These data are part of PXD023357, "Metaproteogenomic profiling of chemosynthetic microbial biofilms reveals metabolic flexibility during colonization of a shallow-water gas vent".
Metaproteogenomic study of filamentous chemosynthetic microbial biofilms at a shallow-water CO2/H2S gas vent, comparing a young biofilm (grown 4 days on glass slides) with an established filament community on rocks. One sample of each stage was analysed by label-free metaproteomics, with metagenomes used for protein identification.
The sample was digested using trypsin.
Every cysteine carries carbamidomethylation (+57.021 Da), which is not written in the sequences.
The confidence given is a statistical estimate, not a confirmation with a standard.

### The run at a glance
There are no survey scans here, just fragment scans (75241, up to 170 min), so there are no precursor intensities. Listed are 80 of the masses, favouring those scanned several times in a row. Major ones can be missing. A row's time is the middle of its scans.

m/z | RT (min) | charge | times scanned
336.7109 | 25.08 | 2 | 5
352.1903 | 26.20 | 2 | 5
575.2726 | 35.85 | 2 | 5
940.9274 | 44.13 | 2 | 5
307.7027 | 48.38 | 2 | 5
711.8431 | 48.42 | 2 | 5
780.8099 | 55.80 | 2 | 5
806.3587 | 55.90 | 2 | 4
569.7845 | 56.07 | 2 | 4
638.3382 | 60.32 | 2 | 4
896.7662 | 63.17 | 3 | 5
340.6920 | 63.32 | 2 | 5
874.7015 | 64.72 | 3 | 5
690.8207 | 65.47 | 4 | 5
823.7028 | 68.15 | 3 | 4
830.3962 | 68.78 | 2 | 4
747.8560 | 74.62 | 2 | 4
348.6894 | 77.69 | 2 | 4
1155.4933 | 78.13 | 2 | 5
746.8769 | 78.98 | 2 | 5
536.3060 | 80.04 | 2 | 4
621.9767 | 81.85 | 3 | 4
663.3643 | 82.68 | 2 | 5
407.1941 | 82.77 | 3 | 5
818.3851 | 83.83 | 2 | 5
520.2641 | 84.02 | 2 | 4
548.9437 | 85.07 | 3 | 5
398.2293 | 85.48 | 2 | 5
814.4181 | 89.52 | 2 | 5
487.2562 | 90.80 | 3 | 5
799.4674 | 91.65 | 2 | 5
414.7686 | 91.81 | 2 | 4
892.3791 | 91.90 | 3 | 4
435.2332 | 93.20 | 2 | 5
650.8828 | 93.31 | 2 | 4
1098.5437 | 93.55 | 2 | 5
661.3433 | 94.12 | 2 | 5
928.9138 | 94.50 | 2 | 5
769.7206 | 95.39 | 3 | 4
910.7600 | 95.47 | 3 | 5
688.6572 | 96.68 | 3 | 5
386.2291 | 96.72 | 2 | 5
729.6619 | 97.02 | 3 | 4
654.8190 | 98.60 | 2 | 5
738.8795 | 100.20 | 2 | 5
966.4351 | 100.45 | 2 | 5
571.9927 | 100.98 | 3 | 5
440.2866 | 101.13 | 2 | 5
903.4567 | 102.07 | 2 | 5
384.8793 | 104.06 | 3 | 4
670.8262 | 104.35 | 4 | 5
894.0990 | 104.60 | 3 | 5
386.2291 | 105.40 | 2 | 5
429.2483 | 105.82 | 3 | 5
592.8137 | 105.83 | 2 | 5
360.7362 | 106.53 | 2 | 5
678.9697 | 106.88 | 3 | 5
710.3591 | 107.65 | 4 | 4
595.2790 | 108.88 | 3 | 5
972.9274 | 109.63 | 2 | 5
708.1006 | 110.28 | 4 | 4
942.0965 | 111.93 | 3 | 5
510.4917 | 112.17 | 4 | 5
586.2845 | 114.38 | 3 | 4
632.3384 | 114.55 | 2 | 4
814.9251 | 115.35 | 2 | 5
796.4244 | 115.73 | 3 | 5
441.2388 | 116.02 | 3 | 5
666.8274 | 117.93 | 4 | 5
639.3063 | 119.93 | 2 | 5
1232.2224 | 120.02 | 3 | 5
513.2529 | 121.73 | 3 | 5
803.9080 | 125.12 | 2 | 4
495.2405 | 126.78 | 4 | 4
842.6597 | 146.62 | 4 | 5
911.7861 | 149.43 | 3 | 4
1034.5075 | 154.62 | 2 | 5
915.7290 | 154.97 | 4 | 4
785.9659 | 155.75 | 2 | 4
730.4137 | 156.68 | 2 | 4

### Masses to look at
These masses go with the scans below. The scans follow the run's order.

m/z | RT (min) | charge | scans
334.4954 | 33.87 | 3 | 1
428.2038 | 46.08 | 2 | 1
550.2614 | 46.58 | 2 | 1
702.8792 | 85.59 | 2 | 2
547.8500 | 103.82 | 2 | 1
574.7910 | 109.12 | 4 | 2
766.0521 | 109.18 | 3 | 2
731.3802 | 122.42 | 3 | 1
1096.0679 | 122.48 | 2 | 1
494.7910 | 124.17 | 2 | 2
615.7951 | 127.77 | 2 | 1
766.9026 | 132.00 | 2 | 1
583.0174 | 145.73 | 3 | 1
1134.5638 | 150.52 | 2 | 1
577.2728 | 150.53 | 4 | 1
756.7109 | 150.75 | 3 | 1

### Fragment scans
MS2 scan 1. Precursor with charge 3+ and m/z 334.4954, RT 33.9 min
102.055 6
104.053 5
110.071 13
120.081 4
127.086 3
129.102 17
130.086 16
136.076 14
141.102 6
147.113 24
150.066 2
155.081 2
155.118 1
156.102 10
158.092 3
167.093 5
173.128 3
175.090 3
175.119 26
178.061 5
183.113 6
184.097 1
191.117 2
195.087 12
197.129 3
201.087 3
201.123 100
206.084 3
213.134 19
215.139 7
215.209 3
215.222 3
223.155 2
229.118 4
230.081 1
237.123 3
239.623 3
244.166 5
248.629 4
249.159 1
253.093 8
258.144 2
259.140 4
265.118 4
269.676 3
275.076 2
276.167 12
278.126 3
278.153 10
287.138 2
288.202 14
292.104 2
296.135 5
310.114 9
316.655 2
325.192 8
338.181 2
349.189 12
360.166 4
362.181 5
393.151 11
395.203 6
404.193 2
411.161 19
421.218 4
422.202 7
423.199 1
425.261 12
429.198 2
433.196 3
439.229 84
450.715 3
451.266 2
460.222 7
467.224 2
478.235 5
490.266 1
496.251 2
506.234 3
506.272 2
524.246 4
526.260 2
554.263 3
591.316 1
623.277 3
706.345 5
Match: TGHDIEAMK
Certainty: high
Assigned peaks: immonium E at 102.055; immonium M at 104.053; immonium H at 110.071; y1-18 at 129.102; y1-17 at 130.086; y1 at 147.113; b4^2+ at 206.084; b3-18 at 278.126; y2 at 278.153; b3 at 296.135; internal GHD at 310.114; y3 at 349.189; b4-18 at 393.151; b4 at 411.161; y7^2+ at 422.202; internal GHDI at 423.199; internal DIEA at 429.198; y8^2+ at 450.715; y4-18 at 460.222; y4 at 478.235; a5 at 496.251; b5-18 at 506.234; b5 at 524.246; y5 at 591.316; y6 at 706.345

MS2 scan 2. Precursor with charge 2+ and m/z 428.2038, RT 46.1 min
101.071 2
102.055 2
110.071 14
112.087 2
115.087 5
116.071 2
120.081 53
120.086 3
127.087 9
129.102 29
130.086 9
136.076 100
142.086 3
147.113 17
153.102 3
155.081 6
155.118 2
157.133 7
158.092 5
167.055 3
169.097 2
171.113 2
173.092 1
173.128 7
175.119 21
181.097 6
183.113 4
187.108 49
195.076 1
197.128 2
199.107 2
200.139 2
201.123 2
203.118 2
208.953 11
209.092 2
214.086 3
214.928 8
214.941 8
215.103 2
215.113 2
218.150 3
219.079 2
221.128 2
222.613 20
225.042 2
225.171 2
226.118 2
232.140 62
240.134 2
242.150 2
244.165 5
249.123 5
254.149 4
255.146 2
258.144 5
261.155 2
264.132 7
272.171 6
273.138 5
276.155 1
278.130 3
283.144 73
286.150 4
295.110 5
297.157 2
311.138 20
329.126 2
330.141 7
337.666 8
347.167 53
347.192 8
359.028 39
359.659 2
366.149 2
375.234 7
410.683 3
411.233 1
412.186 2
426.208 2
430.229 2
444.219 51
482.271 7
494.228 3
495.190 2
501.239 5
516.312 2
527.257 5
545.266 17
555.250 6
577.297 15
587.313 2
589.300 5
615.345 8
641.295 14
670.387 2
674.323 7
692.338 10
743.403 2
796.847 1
Match: YFTPN[Deamidated]GR
Certainty: high
Assigned peaks: immonium R-17 at 112.087; immonium F at 120.081; immonium Y at 136.076; y1-17 at 158.092; internal TP-28 at 171.113; y1 at 175.119; internal TP-18 at 181.097; internal TP at 199.107; y2-17 at 215.113; internal FT-28 at 221.128; y4^2+ at 222.613; y2 at 232.140; internal FT at 249.123; y5-18^2+ at 264.132; y5^2+ at 273.138; a2 at 283.144; b2 at 311.138; y3-17 at 330.141; y6-18^2+ at 337.666; y3 at 347.167; b3 at 412.186; y4-18 at 426.208; y4 at 444.219; y5-18 at 527.257; y5 at 545.266; y6-18 at 674.323; y6 at 692.338

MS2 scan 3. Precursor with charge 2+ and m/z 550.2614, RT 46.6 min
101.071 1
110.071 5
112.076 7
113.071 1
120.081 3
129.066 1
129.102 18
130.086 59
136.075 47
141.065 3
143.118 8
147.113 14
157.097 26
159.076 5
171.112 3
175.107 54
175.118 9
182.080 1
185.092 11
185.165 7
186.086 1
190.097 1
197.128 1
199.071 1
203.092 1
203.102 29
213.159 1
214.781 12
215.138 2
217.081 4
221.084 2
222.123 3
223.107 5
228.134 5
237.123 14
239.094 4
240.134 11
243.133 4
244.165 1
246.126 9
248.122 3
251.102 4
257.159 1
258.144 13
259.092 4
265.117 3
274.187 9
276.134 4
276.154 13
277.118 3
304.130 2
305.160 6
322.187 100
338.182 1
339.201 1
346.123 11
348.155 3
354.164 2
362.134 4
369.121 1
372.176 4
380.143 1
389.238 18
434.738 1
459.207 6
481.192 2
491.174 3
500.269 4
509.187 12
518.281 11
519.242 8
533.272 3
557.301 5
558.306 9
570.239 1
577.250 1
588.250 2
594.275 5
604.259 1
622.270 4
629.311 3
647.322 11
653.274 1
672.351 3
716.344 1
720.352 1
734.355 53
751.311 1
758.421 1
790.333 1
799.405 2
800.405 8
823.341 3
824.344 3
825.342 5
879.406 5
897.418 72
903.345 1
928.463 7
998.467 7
Match: TTYSEELEK
Certainty: high
Assigned peaks: y1-18 at 129.102; y1-17 at 130.086; immonium Y at 136.075; y1 at 147.113; a2 at 175.107; b2-18 at 185.092; internal SE-18 at 199.071; b2 at 203.102; internal EL-28 at 215.138; internal SE at 217.081; internal YS-28 at 223.107; internal TY-28 at 237.123; internal EL at 243.133; internal YS at 251.102; y2-18 at 258.144; internal EE at 259.092; internal TY at 265.117; y2 at 276.154; internal SEE at 346.123; b3-18 at 348.155; internal EEL-18 at 354.164; internal YSE-18 at 362.134; internal EEL at 372.176; internal YSE at 380.143; y3 at 389.238; internal SEEL at 459.207; internal TYSE at 481.192; y4-18 at 500.269; internal YSEE at 509.187; y4 at 518.281; y5-18 at 629.311; y5 at 647.322; y6-18 at 716.344; y6 at 734.355; y7-18 at 879.406; y7 at 897.418; y8 at 998.467

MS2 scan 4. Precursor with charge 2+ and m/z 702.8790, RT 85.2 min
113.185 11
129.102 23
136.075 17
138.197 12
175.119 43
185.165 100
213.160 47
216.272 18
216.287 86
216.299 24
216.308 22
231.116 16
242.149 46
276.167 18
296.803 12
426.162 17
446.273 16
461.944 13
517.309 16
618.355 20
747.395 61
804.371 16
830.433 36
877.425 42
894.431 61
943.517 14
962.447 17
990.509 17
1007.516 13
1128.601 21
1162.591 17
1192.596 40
Match: LVANLM[Oxidation]ETAGITR
Certainty: high
Assigned peaks: y1 at 175.119; a2 at 185.165; b2 at 213.160; internal AGI at 242.149; y2 at 276.167; y4 at 446.273; y5 at 517.309; y6 at 618.355; y7 at 747.395; y8-64 at 830.433; y8 at 894.431; y9-64 at 943.517; y9 at 1007.516; y11-64 at 1128.601; y11 at 1192.596

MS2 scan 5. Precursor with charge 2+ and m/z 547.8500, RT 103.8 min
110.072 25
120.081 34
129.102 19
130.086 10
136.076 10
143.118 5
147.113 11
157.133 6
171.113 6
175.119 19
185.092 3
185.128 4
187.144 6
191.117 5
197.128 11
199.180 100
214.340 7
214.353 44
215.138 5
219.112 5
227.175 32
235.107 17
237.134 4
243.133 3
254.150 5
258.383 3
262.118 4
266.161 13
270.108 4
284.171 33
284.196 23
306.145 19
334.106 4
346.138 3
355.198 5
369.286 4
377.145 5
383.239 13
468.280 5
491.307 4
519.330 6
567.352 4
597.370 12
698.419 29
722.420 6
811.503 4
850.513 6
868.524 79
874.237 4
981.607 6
Match: LLGLTTIVHK
Certainty: high
Assigned peaks: immonium H at 110.072; y1-18 at 129.102; y1-17 at 130.086; internal LG-28 at 143.118; y1 at 147.113; internal LG at 171.113; internal LT-28 at 187.144; internal LT-18 at 197.128; a2 at 199.180; internal LT at 215.138; b2 at 227.175; internal VH at 237.134; y2-18 at 266.161; y2 at 284.171; b3 at 284.196; y3 at 383.239; y9^2+ at 491.307; y5 at 597.370; y6 at 698.419; y7 at 811.503; y8-18 at 850.513; y8 at 868.524; y9 at 981.607

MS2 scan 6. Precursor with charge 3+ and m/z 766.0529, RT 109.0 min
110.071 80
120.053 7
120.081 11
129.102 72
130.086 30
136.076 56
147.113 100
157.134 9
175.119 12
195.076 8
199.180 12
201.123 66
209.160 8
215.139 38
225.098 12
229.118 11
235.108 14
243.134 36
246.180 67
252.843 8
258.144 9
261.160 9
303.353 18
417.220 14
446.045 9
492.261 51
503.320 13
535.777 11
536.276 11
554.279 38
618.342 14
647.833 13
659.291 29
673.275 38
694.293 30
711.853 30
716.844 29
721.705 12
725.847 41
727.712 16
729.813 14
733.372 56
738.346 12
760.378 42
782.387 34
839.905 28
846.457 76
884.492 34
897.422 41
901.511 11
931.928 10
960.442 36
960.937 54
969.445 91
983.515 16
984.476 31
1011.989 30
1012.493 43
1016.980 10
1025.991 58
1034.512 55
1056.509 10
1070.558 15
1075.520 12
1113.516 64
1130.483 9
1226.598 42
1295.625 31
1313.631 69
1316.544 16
Match: DIQNIREDELSHLDDSGIVK
Certainty: high
Assigned peaks: immonium H at 110.071; y1-18 at 129.102; y1-17 at 130.086; y1 at 147.113; a2 at 201.123; internal EL-28 at 215.139; internal SH at 225.098; b2 at 229.118; internal EL at 243.134; y2 at 246.180; internal SGI at 258.144; y9^2+ at 492.261; y5 at 503.320; y10^2+ at 535.777; y10^2+ isotope at 536.276; y6 at 618.342; y12-18^2+ at 647.833; b12-18^2+ at 716.844; b12^2+ at 725.847; y19^3+ at 727.712; y7 at 733.372; prec-17^3+ at 760.378; b13^2+ at 782.387; b14^2+ at 839.905; y8 at 846.457; b15^2+ at 897.422; b16-18^2+ at 931.928; b17-18^2+ at 960.442; b17-17^2+ at 960.937; b17^2+ at 969.445; y9 at 983.515; b8 at 984.476; b18-18^2+ at 1016.980; b18^2+ at 1025.991; y18^2+ at 1034.512; b19^2+ at 1075.520; b9 at 1113.516; b10 at 1226.598; b11-18 at 1295.625; b11 at 1313.631

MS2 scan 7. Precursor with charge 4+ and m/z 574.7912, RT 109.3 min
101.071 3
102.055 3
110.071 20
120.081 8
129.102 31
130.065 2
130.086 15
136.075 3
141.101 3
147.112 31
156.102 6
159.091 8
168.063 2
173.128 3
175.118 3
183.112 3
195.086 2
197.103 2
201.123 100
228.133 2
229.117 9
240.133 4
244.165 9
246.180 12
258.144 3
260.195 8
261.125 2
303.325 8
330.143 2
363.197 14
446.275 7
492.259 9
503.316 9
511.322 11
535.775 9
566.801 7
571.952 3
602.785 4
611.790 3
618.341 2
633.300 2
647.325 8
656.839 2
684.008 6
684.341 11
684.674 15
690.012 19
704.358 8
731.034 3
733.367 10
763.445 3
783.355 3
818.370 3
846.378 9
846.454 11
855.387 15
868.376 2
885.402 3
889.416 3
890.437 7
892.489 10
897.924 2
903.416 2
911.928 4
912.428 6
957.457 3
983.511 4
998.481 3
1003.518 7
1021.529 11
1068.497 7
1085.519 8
Same neutral mass as scan 6, at another charge and at about the same time. Recurring here: that scan's y2, y5, y6, y7, y8, y9, y9^2+ and y10^2+.
Match: DIQNIREDELSHLDDSGIVK
Certainty: high
Assigned peaks: immonium Q at 101.071; immonium E at 102.055; immonium H at 110.071; y1-18 at 129.102; y1-17 at 130.086; y1 at 147.112; a2 at 201.123; internal NI at 228.133; b2 at 229.117; internal SGI-18 at 240.133; y2 at 246.180; internal SGI at 258.144; y9^2+ at 492.259; y5 at 503.316; y10^2+ at 535.775; y6 at 618.341; y17^3+ at 647.325; y12^2+ at 656.839; y18^3+ at 690.012; y7 at 733.367; y8 at 846.454; y9 at 983.511

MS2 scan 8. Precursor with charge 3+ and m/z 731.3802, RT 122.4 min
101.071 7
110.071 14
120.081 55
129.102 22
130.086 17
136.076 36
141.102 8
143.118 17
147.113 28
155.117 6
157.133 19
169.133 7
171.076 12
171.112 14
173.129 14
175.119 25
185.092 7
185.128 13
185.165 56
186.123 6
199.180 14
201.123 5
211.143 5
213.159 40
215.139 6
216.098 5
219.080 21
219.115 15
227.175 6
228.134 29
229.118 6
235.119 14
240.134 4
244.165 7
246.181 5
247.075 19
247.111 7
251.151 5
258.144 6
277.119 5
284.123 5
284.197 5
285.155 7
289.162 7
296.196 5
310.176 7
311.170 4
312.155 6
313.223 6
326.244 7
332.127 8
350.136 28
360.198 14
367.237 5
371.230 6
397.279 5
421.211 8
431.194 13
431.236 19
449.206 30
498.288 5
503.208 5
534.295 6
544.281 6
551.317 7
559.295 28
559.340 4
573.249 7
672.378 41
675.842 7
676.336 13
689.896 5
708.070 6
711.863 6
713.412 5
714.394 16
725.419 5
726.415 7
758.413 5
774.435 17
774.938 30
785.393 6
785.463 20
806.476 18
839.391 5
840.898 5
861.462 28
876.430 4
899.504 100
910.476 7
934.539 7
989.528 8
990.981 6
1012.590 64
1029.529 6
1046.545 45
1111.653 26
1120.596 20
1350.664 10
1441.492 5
Match: VILATDGDFNVGQSSQEALVK selected as M+1
Certainty: high
Assigned peaks: immonium Q at 101.071; immonium F at 120.081; y1-18 at 129.102; y1-17 at 130.086; y1 at 147.113; a2 at 185.165; b2 at 213.159; y2 at 246.181; internal ALV at 284.197; internal VGQ at 285.155; b3 at 326.244; b4 at 397.279; y8^2+ at 431.236; y5 at 559.340; y7 at 774.435; y8 at 861.462; y9 at 989.528; y10-17 at 1029.529; y10 at 1046.545

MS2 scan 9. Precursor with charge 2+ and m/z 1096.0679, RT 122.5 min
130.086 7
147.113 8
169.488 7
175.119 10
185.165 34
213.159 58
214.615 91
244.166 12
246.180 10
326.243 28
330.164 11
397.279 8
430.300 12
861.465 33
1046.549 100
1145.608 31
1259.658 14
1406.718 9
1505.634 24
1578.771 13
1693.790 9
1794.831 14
Match: VILATDGDFNVGQSSQEALVK
Certainty: high
Assigned peaks: y1-17 at 130.086; y1 at 147.113; a2 at 185.165; b2 at 213.159; y2 at 246.180; b3 at 326.243; b4 at 397.279; y4 at 430.300; y8 at 861.465; y10 at 1046.549; y11 at 1145.608; y12 at 1259.658; y13 at 1406.718; y15 at 1578.771; y16 at 1693.790; y17 at 1794.831

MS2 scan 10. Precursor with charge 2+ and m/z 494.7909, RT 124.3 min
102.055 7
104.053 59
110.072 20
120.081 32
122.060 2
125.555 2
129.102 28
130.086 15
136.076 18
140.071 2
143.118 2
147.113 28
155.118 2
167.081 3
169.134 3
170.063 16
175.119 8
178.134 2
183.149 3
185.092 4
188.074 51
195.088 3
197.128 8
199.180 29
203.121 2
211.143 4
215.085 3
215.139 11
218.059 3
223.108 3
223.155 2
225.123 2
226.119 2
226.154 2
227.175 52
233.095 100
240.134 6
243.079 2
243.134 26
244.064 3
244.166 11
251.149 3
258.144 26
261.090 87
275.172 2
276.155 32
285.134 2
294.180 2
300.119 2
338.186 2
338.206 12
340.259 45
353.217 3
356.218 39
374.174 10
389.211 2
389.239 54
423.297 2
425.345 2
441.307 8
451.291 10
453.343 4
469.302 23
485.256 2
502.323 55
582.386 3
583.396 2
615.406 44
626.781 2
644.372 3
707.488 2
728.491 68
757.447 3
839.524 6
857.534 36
Match: MEIILLEK
Certainty: high
Assigned peaks: immonium E at 102.055; immonium M at 104.053; y1-18 at 129.102; y1-17 at 130.086; y1 at 147.113; internal II-28 at 199.180; internal EI-28 at 215.139; internal EI-18 at 225.123; internal II at 227.175; a2 at 233.095; b2-18 at 243.079; internal EI at 243.134; y2-18 at 258.144; b2 at 261.090; y2 at 276.155; internal EII-18 at 338.206; internal IIL at 340.259; internal EII at 356.218; b3 at 374.174; y3 at 389.239; internal IILL at 453.343; internal EIIL at 469.302; y4 at 502.323; y5 at 615.406; y6 at 728.491; y7-18 at 839.524; y7 at 857.534

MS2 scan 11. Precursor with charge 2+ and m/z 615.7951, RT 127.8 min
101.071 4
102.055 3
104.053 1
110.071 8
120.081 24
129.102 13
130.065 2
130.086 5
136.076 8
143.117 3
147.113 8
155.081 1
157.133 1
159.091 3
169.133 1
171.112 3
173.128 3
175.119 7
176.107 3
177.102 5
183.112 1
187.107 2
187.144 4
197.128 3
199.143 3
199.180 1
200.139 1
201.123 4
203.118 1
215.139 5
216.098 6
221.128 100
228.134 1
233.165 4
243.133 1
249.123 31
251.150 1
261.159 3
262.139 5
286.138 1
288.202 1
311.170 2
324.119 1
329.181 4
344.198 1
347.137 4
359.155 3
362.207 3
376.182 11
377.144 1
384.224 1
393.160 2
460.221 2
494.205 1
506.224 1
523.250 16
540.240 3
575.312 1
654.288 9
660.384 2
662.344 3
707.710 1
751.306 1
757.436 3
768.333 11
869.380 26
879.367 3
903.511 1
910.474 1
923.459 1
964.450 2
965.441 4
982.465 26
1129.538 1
Match: TFLTNMFNDK
Certainty: high
Assigned peaks: immonium M at 104.053; immonium F at 120.081; y1-18 at 129.102; y1-17 at 130.086; y1 at 147.113; internal LT-28 at 187.144; internal LT-18 at 197.128; internal LT at 215.139; internal TN at 216.098; a2 at 221.128; internal FL-28 at 233.165; b2 at 249.123; internal FL at 261.159; y2 at 262.139; internal LTN-18 at 311.170; internal LTN at 329.181; b3-18 at 344.198; internal TNM at 347.137; y3-17 at 359.155; b3 at 362.207; y3 at 376.182; internal FND at 377.144; internal NMF at 393.160; internal LTNM at 460.221; internal TNMF at 494.205; y4-17 at 506.224; y4 at 523.250; y5 at 654.288; y6-17 at 751.306; y6 at 768.333; y7 at 869.380; y8-18 at 964.450; y8-17 at 965.441; y8 at 982.465; y9 at 1129.538

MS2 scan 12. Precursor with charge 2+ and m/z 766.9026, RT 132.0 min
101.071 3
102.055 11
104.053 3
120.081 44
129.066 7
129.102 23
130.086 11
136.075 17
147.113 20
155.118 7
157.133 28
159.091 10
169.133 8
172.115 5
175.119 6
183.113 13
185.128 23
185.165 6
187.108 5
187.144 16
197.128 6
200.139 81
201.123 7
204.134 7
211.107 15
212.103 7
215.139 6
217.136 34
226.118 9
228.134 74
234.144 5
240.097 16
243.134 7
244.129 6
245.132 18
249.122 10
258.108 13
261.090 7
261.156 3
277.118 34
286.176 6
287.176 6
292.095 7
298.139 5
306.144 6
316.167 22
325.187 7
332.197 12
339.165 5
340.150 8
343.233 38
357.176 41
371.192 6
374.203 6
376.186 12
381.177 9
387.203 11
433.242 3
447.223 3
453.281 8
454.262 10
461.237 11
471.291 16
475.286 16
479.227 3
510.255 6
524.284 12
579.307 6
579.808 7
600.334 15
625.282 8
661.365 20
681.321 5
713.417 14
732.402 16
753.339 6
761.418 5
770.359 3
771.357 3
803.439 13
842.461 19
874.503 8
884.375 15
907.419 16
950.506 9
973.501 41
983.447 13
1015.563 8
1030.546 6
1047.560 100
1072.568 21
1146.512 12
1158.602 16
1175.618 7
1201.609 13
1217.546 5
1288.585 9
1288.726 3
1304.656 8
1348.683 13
Match: no reliable match

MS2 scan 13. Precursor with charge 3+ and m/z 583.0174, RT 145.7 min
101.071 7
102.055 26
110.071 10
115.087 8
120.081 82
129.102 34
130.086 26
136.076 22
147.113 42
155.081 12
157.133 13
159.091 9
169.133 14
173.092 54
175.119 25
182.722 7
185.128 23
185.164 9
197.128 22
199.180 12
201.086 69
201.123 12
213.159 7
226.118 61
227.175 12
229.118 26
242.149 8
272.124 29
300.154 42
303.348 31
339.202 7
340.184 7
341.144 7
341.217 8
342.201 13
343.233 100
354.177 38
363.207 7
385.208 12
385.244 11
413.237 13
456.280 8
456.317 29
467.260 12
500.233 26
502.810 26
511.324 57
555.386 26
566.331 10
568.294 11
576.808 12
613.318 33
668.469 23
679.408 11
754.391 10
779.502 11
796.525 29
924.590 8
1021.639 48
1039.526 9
Match: AEALDLLPQQLVLPVK
Certainty: high
Assigned peaks: immonium Q at 101.071; immonium E at 102.055; y1-18 at 129.102; y1-17 at 130.086; y1 at 147.113; internal AL-28 at 157.133; internal PV-28 at 169.133; a2 at 173.092; internal AL at 185.128; internal LV-28 at 185.164; internal PV at 197.128; internal LL-28 at 199.180; b2 at 201.086; internal LD-28 at 201.123; internal LV at 213.159; internal PQ at 226.118; internal LL at 227.175; internal LD at 229.118; internal QL at 242.149; b3 at 272.124; internal ALD at 300.154; internal LPQ at 339.202; internal QLV at 341.217; internal LDL at 342.201; y3 at 343.233; internal PQQ at 354.177; b4 at 385.208; internal ALDL at 413.237; y4 at 456.317; internal LPQQ at 467.260; b5 at 500.233; y9-17^2+ at 502.810; y9^2+ at 511.324; y5 at 555.386; internal PQQLV at 566.331; b6 at 613.318; y6 at 668.469; internal PQQLVL at 679.408; y7-17 at 779.502; y7 at 796.525; y8 at 924.590; y9 at 1021.639

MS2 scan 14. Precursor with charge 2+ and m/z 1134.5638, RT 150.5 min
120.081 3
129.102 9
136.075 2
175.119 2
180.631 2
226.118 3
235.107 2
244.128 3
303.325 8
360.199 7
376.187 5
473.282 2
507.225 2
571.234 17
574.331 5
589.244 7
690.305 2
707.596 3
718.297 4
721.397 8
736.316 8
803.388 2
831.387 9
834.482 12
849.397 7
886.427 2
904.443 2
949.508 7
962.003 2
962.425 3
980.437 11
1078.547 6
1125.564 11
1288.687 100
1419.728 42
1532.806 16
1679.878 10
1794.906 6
Match: ETDKDFLMPIEDIFTIQGR
Certainty: high
Assigned peaks: immonium F at 120.081; y1 at 175.119; internal DK at 244.128; y3 at 360.199; internal DFL at 376.187; y4 at 473.282; internal DFLM at 507.225; b5-18 at 571.234; y5 at 574.331; b5 at 589.244; b6-18 at 718.297; y6 at 721.397; b6 at 736.316; b7-18 at 831.387; y7 at 834.482; b7 at 849.397; y8 at 949.508; y16^2+ at 962.003; b8-18 at 962.425; b8 at 980.437; y9 at 1078.547; prec-18^2+ at 1125.564; y11 at 1288.687; y12 at 1419.728; y13 at 1532.806; y14 at 1679.878; y15 at 1794.906

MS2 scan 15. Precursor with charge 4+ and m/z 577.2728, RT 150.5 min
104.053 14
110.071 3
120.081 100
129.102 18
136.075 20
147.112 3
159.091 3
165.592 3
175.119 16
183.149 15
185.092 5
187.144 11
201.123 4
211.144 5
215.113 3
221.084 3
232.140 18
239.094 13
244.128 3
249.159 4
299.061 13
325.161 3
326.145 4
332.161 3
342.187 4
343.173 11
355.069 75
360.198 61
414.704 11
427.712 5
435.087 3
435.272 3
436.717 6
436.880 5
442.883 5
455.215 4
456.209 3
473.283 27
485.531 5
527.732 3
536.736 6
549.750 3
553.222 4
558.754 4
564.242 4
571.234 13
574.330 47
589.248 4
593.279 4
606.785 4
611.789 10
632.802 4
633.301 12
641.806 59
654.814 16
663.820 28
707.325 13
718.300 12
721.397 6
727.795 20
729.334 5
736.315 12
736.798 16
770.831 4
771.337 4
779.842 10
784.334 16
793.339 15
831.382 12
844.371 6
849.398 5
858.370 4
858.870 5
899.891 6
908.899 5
Relative to scan 14, this peptide measures about 37.95 Da heavier. Recurring here: scan 14's b5, b6, b7, y1, y3, y4, y5 and y6.
Match: ETDKDFLMPIEDIFTIQGR, carrying a calcium ion in place of two protons (+37.947 Da) at an undetermined site
Certainty: fairly high
Assigned peaks: immonium M at 104.053; immonium F at 120.081; y1 at 175.119; internal PI-28 at 183.149; internal PI at 211.144; y2-17 at 215.113; y2 at 232.140; internal DK at 244.128; y3-18 at 342.187; y3-17 at 343.173; y3 at 360.198; b4-18 at 456.209; y4 at 473.283; y9-18^2+ at 549.750; y9^2+ at 558.754; b5-18 at 571.234; y5 at 574.330; b5 at 589.248; y10-17^2+ at 606.785; y11-18^2+ at 654.814; y11^2+ at 663.820; b6-18 at 718.300; y6 at 721.397; b12-18^2+ at 727.795; y12^2+ at 729.334; b6 at 736.315; b12^2+ at 736.798; b13-18^2+ at 784.334; b13^2+ at 793.339; b7-18 at 831.382; b7 at 849.398

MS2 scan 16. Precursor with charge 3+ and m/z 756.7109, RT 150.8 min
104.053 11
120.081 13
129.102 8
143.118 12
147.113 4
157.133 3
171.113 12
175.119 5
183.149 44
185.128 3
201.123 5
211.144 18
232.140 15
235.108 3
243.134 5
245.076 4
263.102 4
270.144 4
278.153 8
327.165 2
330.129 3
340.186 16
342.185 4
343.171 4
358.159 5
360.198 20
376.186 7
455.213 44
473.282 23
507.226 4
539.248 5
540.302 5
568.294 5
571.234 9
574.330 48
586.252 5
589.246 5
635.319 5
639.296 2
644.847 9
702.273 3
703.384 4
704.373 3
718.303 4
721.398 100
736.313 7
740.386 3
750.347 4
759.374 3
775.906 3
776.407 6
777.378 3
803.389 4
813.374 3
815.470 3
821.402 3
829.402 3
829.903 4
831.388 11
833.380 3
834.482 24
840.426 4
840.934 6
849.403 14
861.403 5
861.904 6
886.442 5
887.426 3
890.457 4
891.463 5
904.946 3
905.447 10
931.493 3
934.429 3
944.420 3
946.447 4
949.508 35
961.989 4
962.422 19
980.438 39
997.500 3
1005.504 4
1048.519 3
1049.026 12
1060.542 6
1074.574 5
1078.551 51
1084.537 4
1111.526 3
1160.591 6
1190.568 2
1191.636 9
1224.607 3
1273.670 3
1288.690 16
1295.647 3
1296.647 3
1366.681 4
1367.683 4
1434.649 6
The same neutral mass as scan 14, at another charge and at about the same time. Shared peaks include scan 14's y3, y4, y5, y6, y7, y8, y9 and y11.
Match: ETDKDFLMPIEDIFTIQGR
Certainty: high
Assigned peaks: immonium M at 104.053; immonium F at 120.081; y1 at 175.119; internal PI-28 at 183.149; internal PI at 211.144; y2 at 232.140; internal DF-28 at 235.108; internal IE at 243.134; internal ED at 245.076; internal DF at 263.102; internal PIE at 340.186; y3-18 at 342.185; y3-17 at 343.171; internal IED at 358.159; y3 at 360.198; internal DFL at 376.186; internal PIED at 455.213; y4 at 473.282; internal DFLM at 507.226; b9^2+ at 539.248; internal PIEDI at 568.294; b5-18 at 571.234; y5 at 574.330; b5 at 589.246; y11^2+ at 644.847; y6-18 at 703.384; y6-17 at 704.373; b6-18 at 718.303; y6 at 721.398; b6 at 736.313; a7 at 821.402; b7-18 at 831.388; y7 at 834.482; b7 at 849.403; y8-18 at 931.493; b16-17^2+ at 946.447; y8 at 949.508; b8-18 at 962.422; b8 at 980.438; y9-18 at 1060.542; y9 at 1078.551; b10 at 1190.568; y10 at 1191.636; y11 at 1288.690; b12 at 1434.649

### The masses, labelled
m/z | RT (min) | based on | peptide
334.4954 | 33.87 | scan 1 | TGHDIEAMK
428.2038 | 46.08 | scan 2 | YFTPN[Deamidated]GR
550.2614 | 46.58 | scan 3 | TTYSEELEK
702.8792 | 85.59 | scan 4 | LVANLM[Oxidation]ETAGITR
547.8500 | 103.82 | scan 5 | LLGLTTIVHK
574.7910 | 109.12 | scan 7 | DIQNIREDELSHLDDSGIVK
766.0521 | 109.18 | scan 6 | DIQNIREDELSHLDDSGIVK
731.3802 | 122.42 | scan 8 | VILATDGDFNVGQSSQEALVK selected as M+1
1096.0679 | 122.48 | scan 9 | VILATDGDFNVGQSSQEALVK
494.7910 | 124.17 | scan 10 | MEIILLEK
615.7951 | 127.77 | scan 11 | TFLTNMFNDK
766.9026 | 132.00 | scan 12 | not assigned
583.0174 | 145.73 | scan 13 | AEALDLLPQQLVLPVK
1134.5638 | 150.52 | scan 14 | ETDKDFLMPIEDIFTIQGR
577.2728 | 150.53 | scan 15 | ETDKDFLMPIEDIFTIQGR + a calcium ion in place of two protons (+37.947 Da) (site open)
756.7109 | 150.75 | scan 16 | ETDKDFLMPIEDIFTIQGR